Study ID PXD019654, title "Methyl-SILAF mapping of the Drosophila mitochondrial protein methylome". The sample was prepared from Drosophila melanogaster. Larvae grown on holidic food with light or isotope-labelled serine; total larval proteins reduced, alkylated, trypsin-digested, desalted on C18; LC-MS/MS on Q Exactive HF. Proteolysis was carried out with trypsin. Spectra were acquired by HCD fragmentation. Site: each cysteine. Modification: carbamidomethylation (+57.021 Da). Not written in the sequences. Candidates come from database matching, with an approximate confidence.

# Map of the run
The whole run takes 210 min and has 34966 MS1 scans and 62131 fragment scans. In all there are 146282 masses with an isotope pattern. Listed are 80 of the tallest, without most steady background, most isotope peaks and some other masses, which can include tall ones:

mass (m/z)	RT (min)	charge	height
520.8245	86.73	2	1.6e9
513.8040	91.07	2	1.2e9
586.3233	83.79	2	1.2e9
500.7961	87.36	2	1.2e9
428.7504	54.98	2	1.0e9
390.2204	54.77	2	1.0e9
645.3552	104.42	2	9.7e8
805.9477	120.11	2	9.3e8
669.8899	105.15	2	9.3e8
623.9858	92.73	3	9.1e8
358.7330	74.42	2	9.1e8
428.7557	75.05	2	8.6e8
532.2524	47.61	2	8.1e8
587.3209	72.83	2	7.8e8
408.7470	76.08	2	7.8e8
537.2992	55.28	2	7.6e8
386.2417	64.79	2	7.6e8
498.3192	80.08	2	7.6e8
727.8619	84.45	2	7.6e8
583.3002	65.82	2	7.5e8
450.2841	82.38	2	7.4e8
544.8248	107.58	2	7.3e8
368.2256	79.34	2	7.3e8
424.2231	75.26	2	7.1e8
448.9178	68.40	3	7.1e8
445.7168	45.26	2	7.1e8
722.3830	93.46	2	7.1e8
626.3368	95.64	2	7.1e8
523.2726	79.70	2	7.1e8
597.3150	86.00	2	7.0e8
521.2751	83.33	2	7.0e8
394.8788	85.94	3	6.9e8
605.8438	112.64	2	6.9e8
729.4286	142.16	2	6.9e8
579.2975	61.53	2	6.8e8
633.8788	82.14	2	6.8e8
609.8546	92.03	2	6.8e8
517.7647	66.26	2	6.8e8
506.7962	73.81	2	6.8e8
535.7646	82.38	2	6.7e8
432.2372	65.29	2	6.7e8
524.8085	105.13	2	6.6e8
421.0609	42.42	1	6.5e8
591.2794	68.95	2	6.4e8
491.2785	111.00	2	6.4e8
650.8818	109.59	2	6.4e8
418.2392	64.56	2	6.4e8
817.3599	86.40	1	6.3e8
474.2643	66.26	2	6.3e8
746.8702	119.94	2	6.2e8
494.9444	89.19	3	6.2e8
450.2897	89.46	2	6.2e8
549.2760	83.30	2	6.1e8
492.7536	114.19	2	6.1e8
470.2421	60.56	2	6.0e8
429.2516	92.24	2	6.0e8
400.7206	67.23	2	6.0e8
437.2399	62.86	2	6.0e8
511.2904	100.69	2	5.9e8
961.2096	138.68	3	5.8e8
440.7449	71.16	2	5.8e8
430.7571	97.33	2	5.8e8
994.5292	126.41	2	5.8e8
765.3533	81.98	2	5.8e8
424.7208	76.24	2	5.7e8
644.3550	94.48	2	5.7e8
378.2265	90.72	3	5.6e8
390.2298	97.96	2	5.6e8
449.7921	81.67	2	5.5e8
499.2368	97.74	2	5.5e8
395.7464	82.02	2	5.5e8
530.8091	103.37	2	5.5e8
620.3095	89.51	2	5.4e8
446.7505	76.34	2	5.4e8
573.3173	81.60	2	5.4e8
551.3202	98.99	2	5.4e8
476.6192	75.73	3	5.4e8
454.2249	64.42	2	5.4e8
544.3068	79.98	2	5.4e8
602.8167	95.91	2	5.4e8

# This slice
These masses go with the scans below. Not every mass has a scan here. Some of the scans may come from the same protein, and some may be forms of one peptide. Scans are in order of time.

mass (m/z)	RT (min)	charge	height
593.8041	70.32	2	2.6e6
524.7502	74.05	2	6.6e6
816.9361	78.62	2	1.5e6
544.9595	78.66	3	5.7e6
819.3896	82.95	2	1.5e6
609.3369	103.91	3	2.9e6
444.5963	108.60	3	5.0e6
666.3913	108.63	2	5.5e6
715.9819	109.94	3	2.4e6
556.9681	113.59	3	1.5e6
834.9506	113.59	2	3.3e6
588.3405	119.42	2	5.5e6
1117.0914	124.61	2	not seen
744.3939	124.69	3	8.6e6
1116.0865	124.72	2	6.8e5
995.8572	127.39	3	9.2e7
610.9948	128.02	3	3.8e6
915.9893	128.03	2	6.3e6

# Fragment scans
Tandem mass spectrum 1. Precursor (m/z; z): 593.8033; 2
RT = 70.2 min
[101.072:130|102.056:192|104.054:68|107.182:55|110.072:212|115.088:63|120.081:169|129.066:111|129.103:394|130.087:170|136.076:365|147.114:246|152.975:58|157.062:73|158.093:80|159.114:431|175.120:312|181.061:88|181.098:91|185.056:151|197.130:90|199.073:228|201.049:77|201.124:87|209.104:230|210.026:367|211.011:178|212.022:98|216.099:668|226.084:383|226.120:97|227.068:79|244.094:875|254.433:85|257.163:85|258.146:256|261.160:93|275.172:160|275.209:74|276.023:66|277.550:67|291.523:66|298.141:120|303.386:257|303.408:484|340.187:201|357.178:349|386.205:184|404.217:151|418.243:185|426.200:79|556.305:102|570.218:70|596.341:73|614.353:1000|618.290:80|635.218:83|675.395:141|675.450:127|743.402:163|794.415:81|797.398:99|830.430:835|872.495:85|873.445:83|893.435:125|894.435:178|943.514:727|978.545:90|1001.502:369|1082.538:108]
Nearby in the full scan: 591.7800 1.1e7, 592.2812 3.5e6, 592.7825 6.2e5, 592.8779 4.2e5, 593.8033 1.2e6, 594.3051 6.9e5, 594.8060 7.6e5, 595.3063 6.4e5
Identified fragments: 101.07: imm(Q), 102.06: imm(E), 129.10: y1-H2O, 130.09: y1-NH3, 147.11: y1, 201.12: LS internal, 216.10: a2, 226.08: b2-H2O, 227.07: b2-NH3, 244.09: b2, 257.16: y2-H2O, 258.15: y2-NH3, 275.17: y2, 340.19: EPL internal, 357.18: b3, 386.21: y3-H2O, 404.22: y3, 426.20: b4-H2O, 596.34: y5-H2O, 614.35: y5, 743.40: y6, 830.43: y7, 943.51: y8
Hits:
#1 NELSEPLEQK | very high

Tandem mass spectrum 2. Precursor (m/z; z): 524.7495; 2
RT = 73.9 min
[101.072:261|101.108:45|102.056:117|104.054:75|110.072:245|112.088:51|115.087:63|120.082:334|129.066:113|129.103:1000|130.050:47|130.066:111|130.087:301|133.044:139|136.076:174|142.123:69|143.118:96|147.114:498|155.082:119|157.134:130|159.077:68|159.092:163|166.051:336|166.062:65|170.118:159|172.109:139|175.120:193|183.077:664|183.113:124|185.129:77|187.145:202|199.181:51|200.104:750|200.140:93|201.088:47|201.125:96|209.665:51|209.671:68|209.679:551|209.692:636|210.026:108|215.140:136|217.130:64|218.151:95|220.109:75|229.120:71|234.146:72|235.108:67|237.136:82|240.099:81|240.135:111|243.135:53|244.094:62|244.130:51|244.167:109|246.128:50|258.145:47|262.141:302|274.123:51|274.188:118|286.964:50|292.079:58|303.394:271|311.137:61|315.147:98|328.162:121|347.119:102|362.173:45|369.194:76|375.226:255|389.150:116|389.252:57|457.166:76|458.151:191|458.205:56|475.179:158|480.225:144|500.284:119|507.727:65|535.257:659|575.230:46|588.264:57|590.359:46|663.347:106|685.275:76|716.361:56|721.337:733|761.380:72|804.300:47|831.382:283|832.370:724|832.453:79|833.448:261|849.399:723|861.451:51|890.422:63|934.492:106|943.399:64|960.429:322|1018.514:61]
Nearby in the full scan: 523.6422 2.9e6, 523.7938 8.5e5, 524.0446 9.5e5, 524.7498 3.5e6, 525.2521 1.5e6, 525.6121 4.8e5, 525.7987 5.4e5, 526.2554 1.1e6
Identified fragments: 101.07: imm(Q), 101.11: imm(K), 129.10: y1-H2O, 130.09: y1-NH3, 133.04: imm(C(cam)), 147.11: y1, 159.09: imm(W), 172.11: a2, 183.08: b2-NH3, 200.10: b2, 201.13: LD-CO internal, 229.12: LD internal, 244.13: y2-H2O, 246.13: CL-CO internal, 262.14: y2, 274.12: CL internal, 311.14: b3-NH3, 315.15: QW internal, 328.16: b3, 347.12: WC internal, 375.23: y3, 389.15: CLD internal, 475.18: QWC internal, 480.23: y7-H2O++, 535.26: y4, 575.23: WCLD internal, 588.26: QWCL internal, 721.34: y5, 831.38: y6-H2O, 832.37: y6-NH3, 849.40: y6, 960.43: y7-NH3
Hits:
#1 AQQWCLDK | very high

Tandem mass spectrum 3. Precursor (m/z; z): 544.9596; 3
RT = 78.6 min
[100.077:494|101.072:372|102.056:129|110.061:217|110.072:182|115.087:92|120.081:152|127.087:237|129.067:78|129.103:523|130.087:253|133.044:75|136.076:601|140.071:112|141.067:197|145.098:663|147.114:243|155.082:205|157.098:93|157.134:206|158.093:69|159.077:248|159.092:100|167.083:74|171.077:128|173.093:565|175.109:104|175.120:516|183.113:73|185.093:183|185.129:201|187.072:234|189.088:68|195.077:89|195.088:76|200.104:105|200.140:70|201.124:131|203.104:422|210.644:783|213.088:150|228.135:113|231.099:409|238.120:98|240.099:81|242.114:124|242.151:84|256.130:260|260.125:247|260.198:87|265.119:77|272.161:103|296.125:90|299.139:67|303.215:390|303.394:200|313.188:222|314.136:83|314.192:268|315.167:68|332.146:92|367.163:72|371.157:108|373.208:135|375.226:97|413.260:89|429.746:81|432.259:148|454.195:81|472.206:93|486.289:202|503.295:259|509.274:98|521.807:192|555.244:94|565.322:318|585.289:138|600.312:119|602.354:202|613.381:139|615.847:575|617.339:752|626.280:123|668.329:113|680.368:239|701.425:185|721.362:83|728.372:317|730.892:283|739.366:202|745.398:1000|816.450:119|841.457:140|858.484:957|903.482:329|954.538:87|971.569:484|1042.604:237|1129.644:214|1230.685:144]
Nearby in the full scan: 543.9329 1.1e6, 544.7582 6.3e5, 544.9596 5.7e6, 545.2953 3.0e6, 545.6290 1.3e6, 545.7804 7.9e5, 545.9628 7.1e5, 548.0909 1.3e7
Identified fragments: 101.07: imm(Q), 102.06: imm(E), 141.07: SA-H2O internal, 145.10: a2, 155.08: b2-H2O, 157.13: AL-CO internal, 158.09: y1-NH3, 159.08: SA internal, 171.08: TS-H2O internal, 173.09: b2, 175.11: TT-CO internal, 175.12: y1, 185.09: TT-H2O internal, 185.13: AL internal, 189.09: TS internal, 203.10: TT internal, 213.09: TE-H2O internal, 231.10: TE internal, 242.11: TSA-H2O internal, 242.15: LQ internal, 256.13: b3-H2O, 260.13: TSA internal, 272.16: SAL internal, 303.22: y2, 314.14: TTE-H2O internal, 332.15: TTE internal, 373.21: TSAL internal, 429.75: y7++, 432.26: y3, 486.29: y8++, 503.30: y4, 521.81: y9++, 565.32: y10++, 600.31: y5-NH3, 615.85: y11++, 617.34: y5, 680.37: y12++, 721.36: b14-NH3++, 728.37: y6-NH3, 730.89: y13++, 745.40: y6, 841.46: y7-NH3, 858.48: y7, 954.54: y8-NH3, 971.57: y8, 1042.60: y9, 1129.64: y10, 1230.69: y11
Hits:
#1 ATTETSALLQNAEKR | very high

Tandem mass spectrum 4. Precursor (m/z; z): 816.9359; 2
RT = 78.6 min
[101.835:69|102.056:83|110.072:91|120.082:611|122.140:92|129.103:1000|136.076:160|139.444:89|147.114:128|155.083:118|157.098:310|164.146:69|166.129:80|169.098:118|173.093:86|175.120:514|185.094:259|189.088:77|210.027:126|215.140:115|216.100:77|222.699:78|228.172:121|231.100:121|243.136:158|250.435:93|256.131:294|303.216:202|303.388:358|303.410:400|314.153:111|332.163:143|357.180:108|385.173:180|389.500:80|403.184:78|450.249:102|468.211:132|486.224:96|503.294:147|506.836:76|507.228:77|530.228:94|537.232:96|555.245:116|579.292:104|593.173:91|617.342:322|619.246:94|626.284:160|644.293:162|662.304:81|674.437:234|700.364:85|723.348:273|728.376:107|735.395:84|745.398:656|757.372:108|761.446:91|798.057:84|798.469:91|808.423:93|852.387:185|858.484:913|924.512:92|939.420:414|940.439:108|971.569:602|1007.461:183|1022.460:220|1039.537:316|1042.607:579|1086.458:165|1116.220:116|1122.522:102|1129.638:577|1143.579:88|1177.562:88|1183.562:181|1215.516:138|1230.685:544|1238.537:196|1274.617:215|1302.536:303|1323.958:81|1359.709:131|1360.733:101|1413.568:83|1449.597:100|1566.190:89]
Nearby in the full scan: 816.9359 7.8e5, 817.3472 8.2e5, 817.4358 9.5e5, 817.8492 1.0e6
Same neutral mass as scan 3, in a different charge state and at about the same time. The peaks in common include scan 3's y4, y5, y6, y7, y8, y9, y10 and y11.
Identified fragments: 102.06: imm(E), 155.08: b2-H2O, 173.09: b2, 175.12: y1, 256.13: b3-H2O, 303.22: y2, 385.17: b4-H2O, 403.18: b4, 486.22: b5-H2O, 503.29: y4, 617.34: y5, 644.29: b7-H2O, 662.30: b7, 728.38: y6-NH3, 745.40: y6, 757.37: b8-H2O, 808.42: precursor-NH3++, 858.48: y7, 971.57: y8, 1042.61: y9, 1129.64: y10, 1230.69: y11
Hits:
#1 ATTETSALLQNAEKR | very high
Apparently also in the isolation window: SPFSEM(+15.99)SEGSEFQR, charge 2, m/z 817.35; its peaks: 185.09: b2, 332.16: b3, 450.25: y3, 579.29: y4, 723.35: y6, 852.39: y7, 939.42: y8, 1086.46: y9, 1302.54: y11, 1449.60: y12

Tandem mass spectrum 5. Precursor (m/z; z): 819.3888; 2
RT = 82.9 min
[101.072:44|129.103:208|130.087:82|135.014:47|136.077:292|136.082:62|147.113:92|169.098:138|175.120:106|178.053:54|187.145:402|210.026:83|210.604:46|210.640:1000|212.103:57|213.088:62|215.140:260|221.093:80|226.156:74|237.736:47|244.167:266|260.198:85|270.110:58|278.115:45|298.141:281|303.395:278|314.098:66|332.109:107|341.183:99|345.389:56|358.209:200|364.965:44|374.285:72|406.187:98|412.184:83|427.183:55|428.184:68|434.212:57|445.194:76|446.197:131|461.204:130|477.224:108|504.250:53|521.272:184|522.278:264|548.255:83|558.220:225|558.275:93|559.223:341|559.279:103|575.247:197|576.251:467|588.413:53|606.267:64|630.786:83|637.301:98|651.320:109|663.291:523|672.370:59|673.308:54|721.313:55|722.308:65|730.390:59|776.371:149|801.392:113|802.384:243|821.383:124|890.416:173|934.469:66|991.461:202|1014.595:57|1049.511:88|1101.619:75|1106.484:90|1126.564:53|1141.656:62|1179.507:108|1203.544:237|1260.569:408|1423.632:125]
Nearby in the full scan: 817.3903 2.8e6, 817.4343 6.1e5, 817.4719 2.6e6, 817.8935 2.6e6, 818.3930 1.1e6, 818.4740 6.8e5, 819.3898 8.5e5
Identified fragments: 136.08: imm(Y), 175.12: y1, 187.15: a2, 215.14: b2, 270.11: GPD internal, 406.19: y3, 477.22: y4, 606.27: y5, 630.79: y12++, 663.29: y6, 776.37: y7, 890.42: y8, 991.46: y9, 1106.48: y10, 1203.54: y11, 1260.57: y12, 1423.63: y13
Hits:
#1 TLYGPDTNLGEACAR | very high

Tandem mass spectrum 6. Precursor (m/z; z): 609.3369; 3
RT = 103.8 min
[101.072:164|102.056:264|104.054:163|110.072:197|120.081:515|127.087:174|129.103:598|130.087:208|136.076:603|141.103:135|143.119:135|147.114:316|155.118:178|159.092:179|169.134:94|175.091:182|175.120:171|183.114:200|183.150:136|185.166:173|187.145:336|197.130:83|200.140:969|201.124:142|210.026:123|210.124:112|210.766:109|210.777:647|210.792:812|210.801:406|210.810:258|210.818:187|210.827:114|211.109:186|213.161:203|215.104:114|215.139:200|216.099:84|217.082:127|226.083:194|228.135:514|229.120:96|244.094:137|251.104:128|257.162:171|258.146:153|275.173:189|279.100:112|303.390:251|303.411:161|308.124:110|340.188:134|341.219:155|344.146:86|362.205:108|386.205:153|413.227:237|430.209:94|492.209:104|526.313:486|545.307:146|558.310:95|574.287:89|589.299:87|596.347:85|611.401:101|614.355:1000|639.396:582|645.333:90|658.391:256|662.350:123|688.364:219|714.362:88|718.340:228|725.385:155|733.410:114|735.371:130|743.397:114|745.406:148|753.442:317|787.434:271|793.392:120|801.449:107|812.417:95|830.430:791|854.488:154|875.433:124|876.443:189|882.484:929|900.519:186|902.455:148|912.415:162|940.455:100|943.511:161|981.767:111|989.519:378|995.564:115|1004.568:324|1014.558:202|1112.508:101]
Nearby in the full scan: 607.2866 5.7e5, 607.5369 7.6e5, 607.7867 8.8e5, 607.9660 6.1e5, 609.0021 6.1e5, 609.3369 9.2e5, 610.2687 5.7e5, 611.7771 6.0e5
Identified fragments: 101.07: imm(Q), 102.06: imm(E), 129.10: y1-H2O, 130.09: y1-NH3, 147.11: y1, 257.16: y2-H2O, 258.15: y2-NH3, 275.17: y2, 340.19: EPL internal, 341.22: LLN internal, 386.21: y3-H2O, 413.23: b3, 526.31: b4, 596.35: y5-H2O, 611.40: a5, 614.36: y5, 639.40: b5, 725.39: y6-H2O, 743.40: y6, 753.44: b6, 812.42: y7-H2O, 830.43: y7, 854.49: a7, 882.48: b7, 943.51: y8, 995.56: b8
Hits:
#1 RQQLLNELSEPLEQK with an M+1 precursor | very high

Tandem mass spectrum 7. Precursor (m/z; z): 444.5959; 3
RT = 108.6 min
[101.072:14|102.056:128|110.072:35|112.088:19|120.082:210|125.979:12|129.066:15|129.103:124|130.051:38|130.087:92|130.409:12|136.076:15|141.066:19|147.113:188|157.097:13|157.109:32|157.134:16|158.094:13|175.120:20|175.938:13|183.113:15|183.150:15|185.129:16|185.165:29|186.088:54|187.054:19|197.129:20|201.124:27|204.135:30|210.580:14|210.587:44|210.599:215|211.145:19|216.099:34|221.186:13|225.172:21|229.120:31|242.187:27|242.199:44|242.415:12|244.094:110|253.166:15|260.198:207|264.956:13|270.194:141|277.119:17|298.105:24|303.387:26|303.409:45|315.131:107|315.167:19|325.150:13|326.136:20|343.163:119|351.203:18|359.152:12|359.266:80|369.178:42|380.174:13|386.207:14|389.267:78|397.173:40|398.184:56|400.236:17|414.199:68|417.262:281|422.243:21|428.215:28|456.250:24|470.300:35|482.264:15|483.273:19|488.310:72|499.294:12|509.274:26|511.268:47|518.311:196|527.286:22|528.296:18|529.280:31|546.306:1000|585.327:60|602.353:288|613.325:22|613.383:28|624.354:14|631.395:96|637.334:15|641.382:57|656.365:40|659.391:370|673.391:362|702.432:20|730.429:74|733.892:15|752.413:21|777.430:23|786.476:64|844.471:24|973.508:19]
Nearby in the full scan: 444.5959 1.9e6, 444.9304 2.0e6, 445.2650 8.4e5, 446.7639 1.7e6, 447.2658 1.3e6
Identified fragments: 102.06: imm(E), 112.09: imm(R-NH3), 120.08: imm(F), 129.10: y1-H2O, 130.09: y1-NH3, 147.11: y1, 157.13: LA-CO internal, 158.09: AN-CO internal, 185.13: LA internal, 186.09: AN internal, 201.12: EV-CO internal, 216.10: NE-CO internal, 229.12: EV internal, 242.19: y2-H2O, 242.20: a2, 244.09: NE internal, 253.17: b2-NH3, 260.20: y2, 270.19: b2, 277.12: FE internal, 315.13: ANE internal, 325.15: NEV-H2O internal, 343.16: NEV internal, 359.27: y3, 389.27: a3, 400.24: b3-NH3, 414.20: ANEV internal, 417.26: b3, 428.22: ELAN internal, 456.25: NEVL internal, 470.30: y4-H2O, 488.31: y4, 518.31: a4, 528.30: b4-H2O, 529.28: b4-NH3, 546.31: b4, 585.33: y5-NH3, 602.35: y5, 631.40: a5, 641.38: b5-H2O, 656.37: y6-NH3, 659.39: b5, 673.39: y6, 702.43: a6, 730.43: b6, 786.48: y7, 844.47: b7, 973.51: b8
Hits:
#1 RIFELANEVLK | very high

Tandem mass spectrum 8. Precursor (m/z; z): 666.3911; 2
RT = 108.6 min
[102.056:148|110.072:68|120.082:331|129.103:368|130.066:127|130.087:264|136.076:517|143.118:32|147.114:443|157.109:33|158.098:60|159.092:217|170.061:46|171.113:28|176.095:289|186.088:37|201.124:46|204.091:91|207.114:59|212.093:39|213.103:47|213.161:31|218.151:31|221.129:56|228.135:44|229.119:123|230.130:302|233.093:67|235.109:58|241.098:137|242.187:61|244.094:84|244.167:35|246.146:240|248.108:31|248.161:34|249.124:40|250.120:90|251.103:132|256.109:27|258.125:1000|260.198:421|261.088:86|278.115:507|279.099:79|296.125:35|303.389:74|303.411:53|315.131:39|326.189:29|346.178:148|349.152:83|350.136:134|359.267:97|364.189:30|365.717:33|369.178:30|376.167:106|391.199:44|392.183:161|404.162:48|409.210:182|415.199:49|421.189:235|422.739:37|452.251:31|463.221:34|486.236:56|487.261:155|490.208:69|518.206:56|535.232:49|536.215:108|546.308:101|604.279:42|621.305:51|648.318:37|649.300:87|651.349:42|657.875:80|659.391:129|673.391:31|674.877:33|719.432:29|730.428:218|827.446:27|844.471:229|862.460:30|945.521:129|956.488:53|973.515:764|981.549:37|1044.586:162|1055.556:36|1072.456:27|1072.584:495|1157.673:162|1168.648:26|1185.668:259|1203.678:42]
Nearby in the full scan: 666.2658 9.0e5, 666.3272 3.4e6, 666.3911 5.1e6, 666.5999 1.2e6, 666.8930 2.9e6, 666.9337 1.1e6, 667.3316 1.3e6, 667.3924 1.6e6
Same neutral mass as scan 7, at another charge and at about the same time. Recurring here: scan 7's b5, b6, b7, b8, y1, y2, y3 and y6.
Identified fragments: 102.06: imm(E), 120.08: imm(F), 129.10: y1-H2O, 130.09: y1-NH3, 147.11: y1, 242.19: y2-H2O, 260.20: y2, 315.13: ANE internal, 359.27: y3, 365.72: b6++, 422.74: b7++, 487.26: b8++, 546.31: b4, 657.88: precursor-NH3++, 659.39: b5, 673.39: y6, 730.43: b6, 827.45: b7-NH3, 844.47: b7, 945.52: a8, 956.49: b8-NH3, 973.52: b8, 1044.59: y9-H2O, 1055.56: b9-NH3, 1072.58: b9, 1157.67: a10, 1168.65: b10-NH3, 1185.67: b10
Hits:
#1 RIFELANEVLK | very high

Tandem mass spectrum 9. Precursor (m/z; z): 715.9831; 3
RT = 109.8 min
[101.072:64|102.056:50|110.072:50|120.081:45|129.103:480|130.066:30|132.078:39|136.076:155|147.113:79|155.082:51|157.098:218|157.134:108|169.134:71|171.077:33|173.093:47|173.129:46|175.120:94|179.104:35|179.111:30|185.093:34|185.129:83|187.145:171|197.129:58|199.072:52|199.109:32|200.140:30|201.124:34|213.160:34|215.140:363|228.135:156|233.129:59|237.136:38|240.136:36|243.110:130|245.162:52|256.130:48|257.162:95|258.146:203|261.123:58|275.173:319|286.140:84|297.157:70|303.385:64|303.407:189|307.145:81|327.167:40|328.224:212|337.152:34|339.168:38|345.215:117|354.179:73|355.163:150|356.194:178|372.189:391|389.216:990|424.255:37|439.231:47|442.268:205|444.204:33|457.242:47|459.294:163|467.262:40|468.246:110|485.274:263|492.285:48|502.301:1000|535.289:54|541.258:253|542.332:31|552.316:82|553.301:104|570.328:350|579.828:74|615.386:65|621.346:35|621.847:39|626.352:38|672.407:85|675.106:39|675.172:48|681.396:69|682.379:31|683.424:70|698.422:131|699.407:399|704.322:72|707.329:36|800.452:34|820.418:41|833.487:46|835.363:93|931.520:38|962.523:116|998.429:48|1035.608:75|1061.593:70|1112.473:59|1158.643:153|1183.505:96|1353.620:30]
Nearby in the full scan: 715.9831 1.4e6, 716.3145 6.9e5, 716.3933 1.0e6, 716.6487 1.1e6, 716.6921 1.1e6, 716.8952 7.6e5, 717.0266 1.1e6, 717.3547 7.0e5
Identified fragments: 102.06: imm(E), 110.07: imm(H), 129.10: a2, 136.08: imm(Y), 147.11: y1, 157.10: b2, 258.15: a3, 286.14: b3, 307.15: y2, 355.16: b4-H2O, 444.20: y3, 541.26: y4, 704.32: y5, 835.36: y6, 998.43: y7, 1112.47: y8, 1183.51: y9, 1353.62: y11
Hits:
#1 GVESPYCGIANYMYPHCK | very high

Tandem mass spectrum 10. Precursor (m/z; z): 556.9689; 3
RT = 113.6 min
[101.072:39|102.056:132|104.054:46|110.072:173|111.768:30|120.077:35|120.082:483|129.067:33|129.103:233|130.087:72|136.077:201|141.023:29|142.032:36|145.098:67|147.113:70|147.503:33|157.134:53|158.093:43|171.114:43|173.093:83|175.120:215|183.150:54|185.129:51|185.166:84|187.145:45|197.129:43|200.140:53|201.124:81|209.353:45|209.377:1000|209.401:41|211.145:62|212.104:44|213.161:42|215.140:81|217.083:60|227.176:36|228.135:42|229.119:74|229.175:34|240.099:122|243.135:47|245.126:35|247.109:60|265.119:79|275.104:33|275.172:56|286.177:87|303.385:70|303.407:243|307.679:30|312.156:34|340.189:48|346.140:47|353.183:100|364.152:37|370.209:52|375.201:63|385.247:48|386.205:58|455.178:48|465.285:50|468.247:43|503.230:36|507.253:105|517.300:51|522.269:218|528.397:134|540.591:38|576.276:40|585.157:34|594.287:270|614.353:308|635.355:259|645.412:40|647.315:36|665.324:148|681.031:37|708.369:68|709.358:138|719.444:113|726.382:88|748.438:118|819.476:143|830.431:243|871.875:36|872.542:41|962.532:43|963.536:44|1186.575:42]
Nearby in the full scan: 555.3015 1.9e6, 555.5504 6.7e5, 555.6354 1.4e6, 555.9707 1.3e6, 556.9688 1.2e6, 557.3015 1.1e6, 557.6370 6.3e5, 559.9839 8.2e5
Compared with scan 1, this peptide measures about 482.29 Da heavier. Recurring here: scan 1's y1, y2, y5 and y7. Shifted by that mass: that scan's b2 to 726.38 (b6 here).
Identified fragments: 101.07: a1, 102.06: imm(E), 129.10: y1-H2O, 130.09: y1-NH3, 147.11: y1, 240.10: b2-NH3, 275.17: y2, 307.68: y5++, 353.18: b3-NH3, 370.21: b3, 386.21: y3-H2O, 465.29: b4-H2O, 517.30: y4, 614.35: y5, 708.37: b6-H2O, 709.36: b6-NH3, 726.38: b6, 830.43: y7
Hits:
#1 QQLLNELSEPLEQK | very high
Apparently also in the isolation window: EYALLFAER, charge 2, m/z 556.30; its peaks: 175.12: y1, 364.15: b3, 375.20: y3, 522.27: y4, 635.36: y5, 748.44: y6, 819.48: y7

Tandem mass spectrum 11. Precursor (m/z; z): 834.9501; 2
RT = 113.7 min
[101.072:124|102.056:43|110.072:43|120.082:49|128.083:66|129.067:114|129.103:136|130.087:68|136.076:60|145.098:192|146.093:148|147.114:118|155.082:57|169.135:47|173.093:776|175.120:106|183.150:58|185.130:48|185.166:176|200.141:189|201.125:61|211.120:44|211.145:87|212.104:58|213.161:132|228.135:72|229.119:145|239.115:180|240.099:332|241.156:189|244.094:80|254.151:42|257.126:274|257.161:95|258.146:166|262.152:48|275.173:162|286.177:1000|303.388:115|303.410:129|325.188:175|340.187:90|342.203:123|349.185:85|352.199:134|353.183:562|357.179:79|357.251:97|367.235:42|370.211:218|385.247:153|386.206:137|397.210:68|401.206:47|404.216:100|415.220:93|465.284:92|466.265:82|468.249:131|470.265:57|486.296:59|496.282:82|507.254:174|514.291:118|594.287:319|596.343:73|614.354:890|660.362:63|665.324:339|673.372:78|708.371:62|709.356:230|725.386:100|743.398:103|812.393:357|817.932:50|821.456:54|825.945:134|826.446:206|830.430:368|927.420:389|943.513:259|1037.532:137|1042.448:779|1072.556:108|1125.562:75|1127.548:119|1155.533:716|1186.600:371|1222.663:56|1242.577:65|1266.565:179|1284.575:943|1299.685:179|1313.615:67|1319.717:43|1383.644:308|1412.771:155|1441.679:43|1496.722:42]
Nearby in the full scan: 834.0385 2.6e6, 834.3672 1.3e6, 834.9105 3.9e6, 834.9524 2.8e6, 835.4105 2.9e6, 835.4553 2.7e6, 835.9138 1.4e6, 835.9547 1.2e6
Same neutral mass as scan 10, at another charge and at about the same time. Recurring here: scan 10's b3, y1, y2, y5 and y7.
Identified fragments: 101.07: a1, 102.06: imm(E), 129.10: y1-H2O, 130.09: y1-NH3, 147.11: y1, 239.12: b2-H2O, 240.10: b2-NH3, 257.13: b2, 257.16: y2-H2O, 258.15: y2-NH3, 275.17: y2, 340.19: EPL internal, 352.20: b3-H2O, 353.18: b3-NH3, 357.18: LNE internal, 370.21: b3, 386.21: y3-H2O, 404.22: y3, 465.28: b4-H2O, 466.27: b4-NH3, 468.25: PLEQ internal, 470.27: LLNE internal, 596.34: y5-H2O, 614.35: y5, 708.37: b6-H2O, 709.36: b6-NH3, 725.39: y6-H2O, 743.40: y6, 821.46: b7-H2O, 825.95: precursor-H2O++, 826.45: precursor-H2O++ iso1, 830.43: y7, 943.51: y8, 1037.53: b9-H2O, 1072.56: y9, 1186.60: y10, 1299.69: y11, 1412.77: y12
Hits:
#1 QQLLNELSEPLEQK | very high
Apparently also in the isolation window: TALVELDDFASGTSSR, charge 2, m/z 834.91; its peaks: 173.09: b2, 175.12: y1, 262.15: y2, 286.18: b3, 349.19: y3, 385.25: b4, 507.25: y5, 514.29: b5, 594.29: y6, 665.32: y7, 812.39: y8, 927.42: y9, 1042.45: y10, 1155.53: y11, 1284.58: y12, 1383.64: y13, 1496.72: y14

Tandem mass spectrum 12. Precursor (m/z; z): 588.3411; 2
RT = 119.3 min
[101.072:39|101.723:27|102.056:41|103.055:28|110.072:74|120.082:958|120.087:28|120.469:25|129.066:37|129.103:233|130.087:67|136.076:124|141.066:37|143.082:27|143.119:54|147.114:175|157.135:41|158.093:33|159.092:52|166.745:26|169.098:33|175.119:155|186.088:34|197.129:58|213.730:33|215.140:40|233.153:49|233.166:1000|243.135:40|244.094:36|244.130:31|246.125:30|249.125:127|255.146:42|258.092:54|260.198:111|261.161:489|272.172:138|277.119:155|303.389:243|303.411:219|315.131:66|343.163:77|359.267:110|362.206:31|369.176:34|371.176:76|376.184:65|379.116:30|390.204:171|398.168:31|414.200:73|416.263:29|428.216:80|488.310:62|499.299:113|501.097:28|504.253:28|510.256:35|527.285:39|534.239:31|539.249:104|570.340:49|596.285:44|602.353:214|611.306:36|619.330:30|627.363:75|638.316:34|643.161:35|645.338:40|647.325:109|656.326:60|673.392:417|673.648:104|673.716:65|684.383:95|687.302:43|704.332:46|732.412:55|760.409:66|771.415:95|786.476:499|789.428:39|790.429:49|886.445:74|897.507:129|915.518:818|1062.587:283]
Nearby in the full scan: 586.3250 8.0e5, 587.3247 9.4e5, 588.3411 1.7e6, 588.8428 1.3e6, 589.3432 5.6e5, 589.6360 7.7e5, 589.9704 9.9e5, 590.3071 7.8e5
Relative to scan 7, the neutral mass is about 156.10 Da lighter. Recurring here: that scan's y1, y2, y3, y4, y5, y6 and y7. Shifted by that mass: that scan's b3 to 261.16 (b2 here), b4 to 390.20 (b3 here).
Identified fragments: 102.06: imm(E), 120.08: imm(F), 129.10: y1-H2O, 130.09: y1-NH3, 147.11: y1, 158.09: AN-CO internal, 186.09: AN internal, 215.14: EL-CO internal, 233.17: a2, 243.14: EL internal, 244.09: NE internal, 249.13: FE-CO internal, 260.20: y2, 261.16: b2, 277.12: FE internal, 315.13: ANE internal, 343.16: NEV internal, 359.27: y3, 362.21: a3, 390.20: b3, 414.20: ANEV internal, 428.22: ELAN internal, 488.31: y4, 602.35: y5, 673.39: y6, 786.48: y7, 897.51: y8-H2O, 915.52: y8, 1062.59: y9
Hits:
#1 IFELANEVLK | very high

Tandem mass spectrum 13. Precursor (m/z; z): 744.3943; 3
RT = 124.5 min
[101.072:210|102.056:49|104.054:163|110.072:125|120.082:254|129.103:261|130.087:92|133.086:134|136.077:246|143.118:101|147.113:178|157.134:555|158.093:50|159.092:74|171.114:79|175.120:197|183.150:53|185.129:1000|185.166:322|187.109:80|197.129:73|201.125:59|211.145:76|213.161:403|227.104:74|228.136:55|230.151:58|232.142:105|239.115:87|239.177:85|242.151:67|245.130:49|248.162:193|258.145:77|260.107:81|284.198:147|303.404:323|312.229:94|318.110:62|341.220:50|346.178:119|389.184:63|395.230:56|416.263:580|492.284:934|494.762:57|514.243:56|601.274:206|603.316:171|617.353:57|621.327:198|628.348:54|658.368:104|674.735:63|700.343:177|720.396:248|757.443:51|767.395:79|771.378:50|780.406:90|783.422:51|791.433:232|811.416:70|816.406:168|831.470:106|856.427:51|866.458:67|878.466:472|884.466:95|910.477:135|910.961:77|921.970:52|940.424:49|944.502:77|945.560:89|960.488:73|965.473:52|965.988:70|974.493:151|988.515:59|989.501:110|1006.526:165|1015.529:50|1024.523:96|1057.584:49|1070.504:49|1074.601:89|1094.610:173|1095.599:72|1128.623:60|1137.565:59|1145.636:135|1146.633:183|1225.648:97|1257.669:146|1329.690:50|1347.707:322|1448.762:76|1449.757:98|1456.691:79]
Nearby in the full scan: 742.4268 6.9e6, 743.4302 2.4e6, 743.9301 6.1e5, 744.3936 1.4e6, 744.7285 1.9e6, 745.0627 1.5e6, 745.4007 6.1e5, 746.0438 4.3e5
Identified fragments: 101.07: imm(Q), 102.06: imm(E), 104.05: imm(M), 110.07: imm(H), 120.08: imm(F), 129.10: y1-H2O, 130.09: y1-NH3, 143.12: AV-CO internal, 147.11: y1, 157.13: a2, 171.11: AV internal, 183.15: PL-CO internal, 185.13: b2, 187.11: VS internal, 211.15: PL internal, 227.10: EP internal, 230.15: y2-H2O, 239.12: HT internal, 245.13: PF internal, 248.16: y2, 258.15: AVS internal, 260.11: MQ internal, 284.20: b3, 346.18: PFT internal, 395.23: y3, 492.28: y4, 494.76: y9-H2O++, 603.32: y5-H2O, 621.33: y5, 628.35: b7-H2O, 720.40: y6, 783.42: b8, 791.43: y7, 866.46: b9-H2O, 878.47: y8, 884.47: b9, 921.97: y17-H2O++, 974.49: y18++, 988.52: y9-H2O, 989.50: y9-NH3, 1006.53: y9, 1094.61: b11, 1137.57: y10, 1225.65: b12, 1329.69: y12-H2O, 1347.71: y12, 1448.76: y13, 1449.76: y13 iso1
Hits:
#1 LAVSGAFHTPLMQSAVEPFTK | very high

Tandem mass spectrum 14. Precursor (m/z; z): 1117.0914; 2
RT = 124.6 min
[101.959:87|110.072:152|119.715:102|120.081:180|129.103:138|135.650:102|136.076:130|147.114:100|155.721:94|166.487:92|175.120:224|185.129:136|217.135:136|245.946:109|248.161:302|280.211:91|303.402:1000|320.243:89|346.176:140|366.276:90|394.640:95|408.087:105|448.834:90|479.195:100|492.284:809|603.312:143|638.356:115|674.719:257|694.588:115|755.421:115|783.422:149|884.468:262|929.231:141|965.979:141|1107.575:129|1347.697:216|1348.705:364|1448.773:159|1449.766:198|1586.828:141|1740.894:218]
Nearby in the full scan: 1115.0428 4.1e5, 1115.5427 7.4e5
Identified fragments: 110.07: imm(H), 120.08: imm(F), 129.10: y1-H2O, 147.11: y1, 185.13: b2, 248.16: y2, 346.18: PFT internal, 492.28: y4, 603.31: y5-H2O, 755.42: a8, 783.42: b8, 884.47: b9, 965.98: y18-NH3++, 1107.58: precursor-NH3++, 1347.70: y12, 1348.71: y12 iso1
Hits:
#1 LAVSGAFHTPLMQSAVEPFTK with an M+2 precursor | high

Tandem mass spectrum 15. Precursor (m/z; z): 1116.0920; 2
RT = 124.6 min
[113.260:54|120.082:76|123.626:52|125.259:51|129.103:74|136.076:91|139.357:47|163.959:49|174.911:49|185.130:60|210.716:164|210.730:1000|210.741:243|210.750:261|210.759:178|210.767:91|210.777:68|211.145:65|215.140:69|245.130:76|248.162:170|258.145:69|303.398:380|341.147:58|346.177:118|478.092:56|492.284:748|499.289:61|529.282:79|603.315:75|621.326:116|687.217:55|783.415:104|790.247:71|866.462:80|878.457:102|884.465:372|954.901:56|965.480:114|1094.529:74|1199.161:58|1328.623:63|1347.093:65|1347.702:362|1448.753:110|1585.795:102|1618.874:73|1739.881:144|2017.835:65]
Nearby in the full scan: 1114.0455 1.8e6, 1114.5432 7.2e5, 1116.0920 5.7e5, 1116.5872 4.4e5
Same neutral mass as scan 13, in a different charge state and at about the same time. Shared peaks include that scan's b8, b9, y2, y4, y5, y8, y12 and y13.
Identified fragments: 120.08: imm(F), 129.10: y1-H2O, 185.13: b2, 211.15: PL internal, 245.13: PF internal, 248.16: y2, 258.15: AVS internal, 346.18: PFT internal, 492.28: y4, 499.29: b6, 603.32: y5-H2O, 621.33: y5, 783.42: b8, 866.46: b9-H2O, 878.46: y8, 884.47: b9, 965.48: y18-H2O++, 1347.70: y12, 1448.75: y13, 1585.80: y14, 1739.88: b17
Hits:
#1 LAVSGAFHTPLMQSAVEPFTK | high

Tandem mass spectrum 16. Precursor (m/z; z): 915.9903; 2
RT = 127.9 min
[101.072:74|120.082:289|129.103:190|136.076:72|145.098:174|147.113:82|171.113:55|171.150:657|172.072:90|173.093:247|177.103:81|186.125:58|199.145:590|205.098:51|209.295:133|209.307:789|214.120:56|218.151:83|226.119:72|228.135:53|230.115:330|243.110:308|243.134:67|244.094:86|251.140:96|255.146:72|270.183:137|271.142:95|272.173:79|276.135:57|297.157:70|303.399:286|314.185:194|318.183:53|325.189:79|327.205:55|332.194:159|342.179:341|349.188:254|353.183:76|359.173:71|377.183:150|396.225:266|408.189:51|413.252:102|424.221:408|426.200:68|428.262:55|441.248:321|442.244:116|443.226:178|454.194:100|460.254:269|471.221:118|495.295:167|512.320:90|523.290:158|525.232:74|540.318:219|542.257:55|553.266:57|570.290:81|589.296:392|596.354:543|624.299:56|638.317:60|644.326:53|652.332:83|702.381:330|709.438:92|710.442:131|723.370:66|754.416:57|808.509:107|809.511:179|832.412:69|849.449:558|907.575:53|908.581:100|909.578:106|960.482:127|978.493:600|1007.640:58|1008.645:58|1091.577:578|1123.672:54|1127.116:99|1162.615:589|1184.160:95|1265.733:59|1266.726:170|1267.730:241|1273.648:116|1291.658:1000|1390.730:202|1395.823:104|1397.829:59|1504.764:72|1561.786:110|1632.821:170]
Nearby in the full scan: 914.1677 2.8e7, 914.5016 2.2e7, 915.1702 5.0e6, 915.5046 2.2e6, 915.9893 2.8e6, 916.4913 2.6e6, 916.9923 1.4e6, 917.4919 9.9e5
Identified fragments: 101.07: imm(Q), 120.08: imm(F), 129.10: y1-H2O, 147.11: y1, 171.11: VA internal, 171.15: a2, 172.07: GN internal, 186.13: NV-CO internal, 199.15: b2, 214.12: NV internal, 218.15: y2, 228.14: VAG internal, 243.11: QN internal, 243.13: LE internal, 270.18: b3, 271.14: GNV internal, 314.19: y3-H2O, 327.21: b4, 332.19: y3, 342.18: VAGN internal, 413.25: a5, 424.22: b5-NH3, 441.25: b5, 442.24: y4-H2O, 443.23: y4-NH3, 460.25: y4, 512.32: a6, 523.29: b6-NH3, 540.32: b6, 589.30: y5, 652.33: b7-NH3, 702.38: y6, 723.37: b8-NH3, 849.45: y7, 960.48: y8-H2O, 978.49: y8, 1091.58: y9, 1162.62: y10, 1273.65: y11-H2O, 1291.66: y11, 1390.73: y12, 1504.76: y13, 1561.79: y14, 1632.82: y15
Hits:
#1 VVAGNVEALEFLEQNAK | very high

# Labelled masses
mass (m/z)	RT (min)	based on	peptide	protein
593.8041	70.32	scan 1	NELSEPLEQK	beg
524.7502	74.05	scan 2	AQQWCLDK	beg
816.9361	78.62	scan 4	ATTETSALLQNAEKR	beg
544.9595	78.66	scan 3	ATTETSALLQNAEKR	beg
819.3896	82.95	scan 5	TLYGPDTNLGEACAR	beg
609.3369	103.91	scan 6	RQQLLNELSEPLEQK with an M+1 precursor	beg
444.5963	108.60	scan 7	RIFELANEVLK	beg
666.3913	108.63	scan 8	RIFELANEVLK	beg
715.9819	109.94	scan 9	GVESPYCGIANYMYPHCK	beg
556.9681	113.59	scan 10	QQLLNELSEPLEQK	beg
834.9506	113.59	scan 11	QQLLNELSEPLEQK	beg
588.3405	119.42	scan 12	IFELANEVLK	beg
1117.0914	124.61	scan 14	LAVSGAFHTPLMQSAVEPFTK with an M+2 precursor	beg
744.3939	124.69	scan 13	LAVSGAFHTPLMQSAVEPFTK	beg
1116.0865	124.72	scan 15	LAVSGAFHTPLMQSAVEPFTK	beg
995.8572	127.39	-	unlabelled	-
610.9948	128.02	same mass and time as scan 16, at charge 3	VVAGNVEALEFLEQNAK	beg
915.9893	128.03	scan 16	VVAGNVEALEFLEQNAK	beg

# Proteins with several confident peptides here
- Scans 1, 2, 3, 4, 5, 6, 7, 8, 9, 10, 11, 12, 13, 14, 15 and 16: 11 peptides of Probable malonyl-CoA-acyl carrier protein transacylase, mitochondrial (beg, Q8T3L6). These scans cover residues 29-57, 94-104, 201-258 and 268-288 of its 379 residues.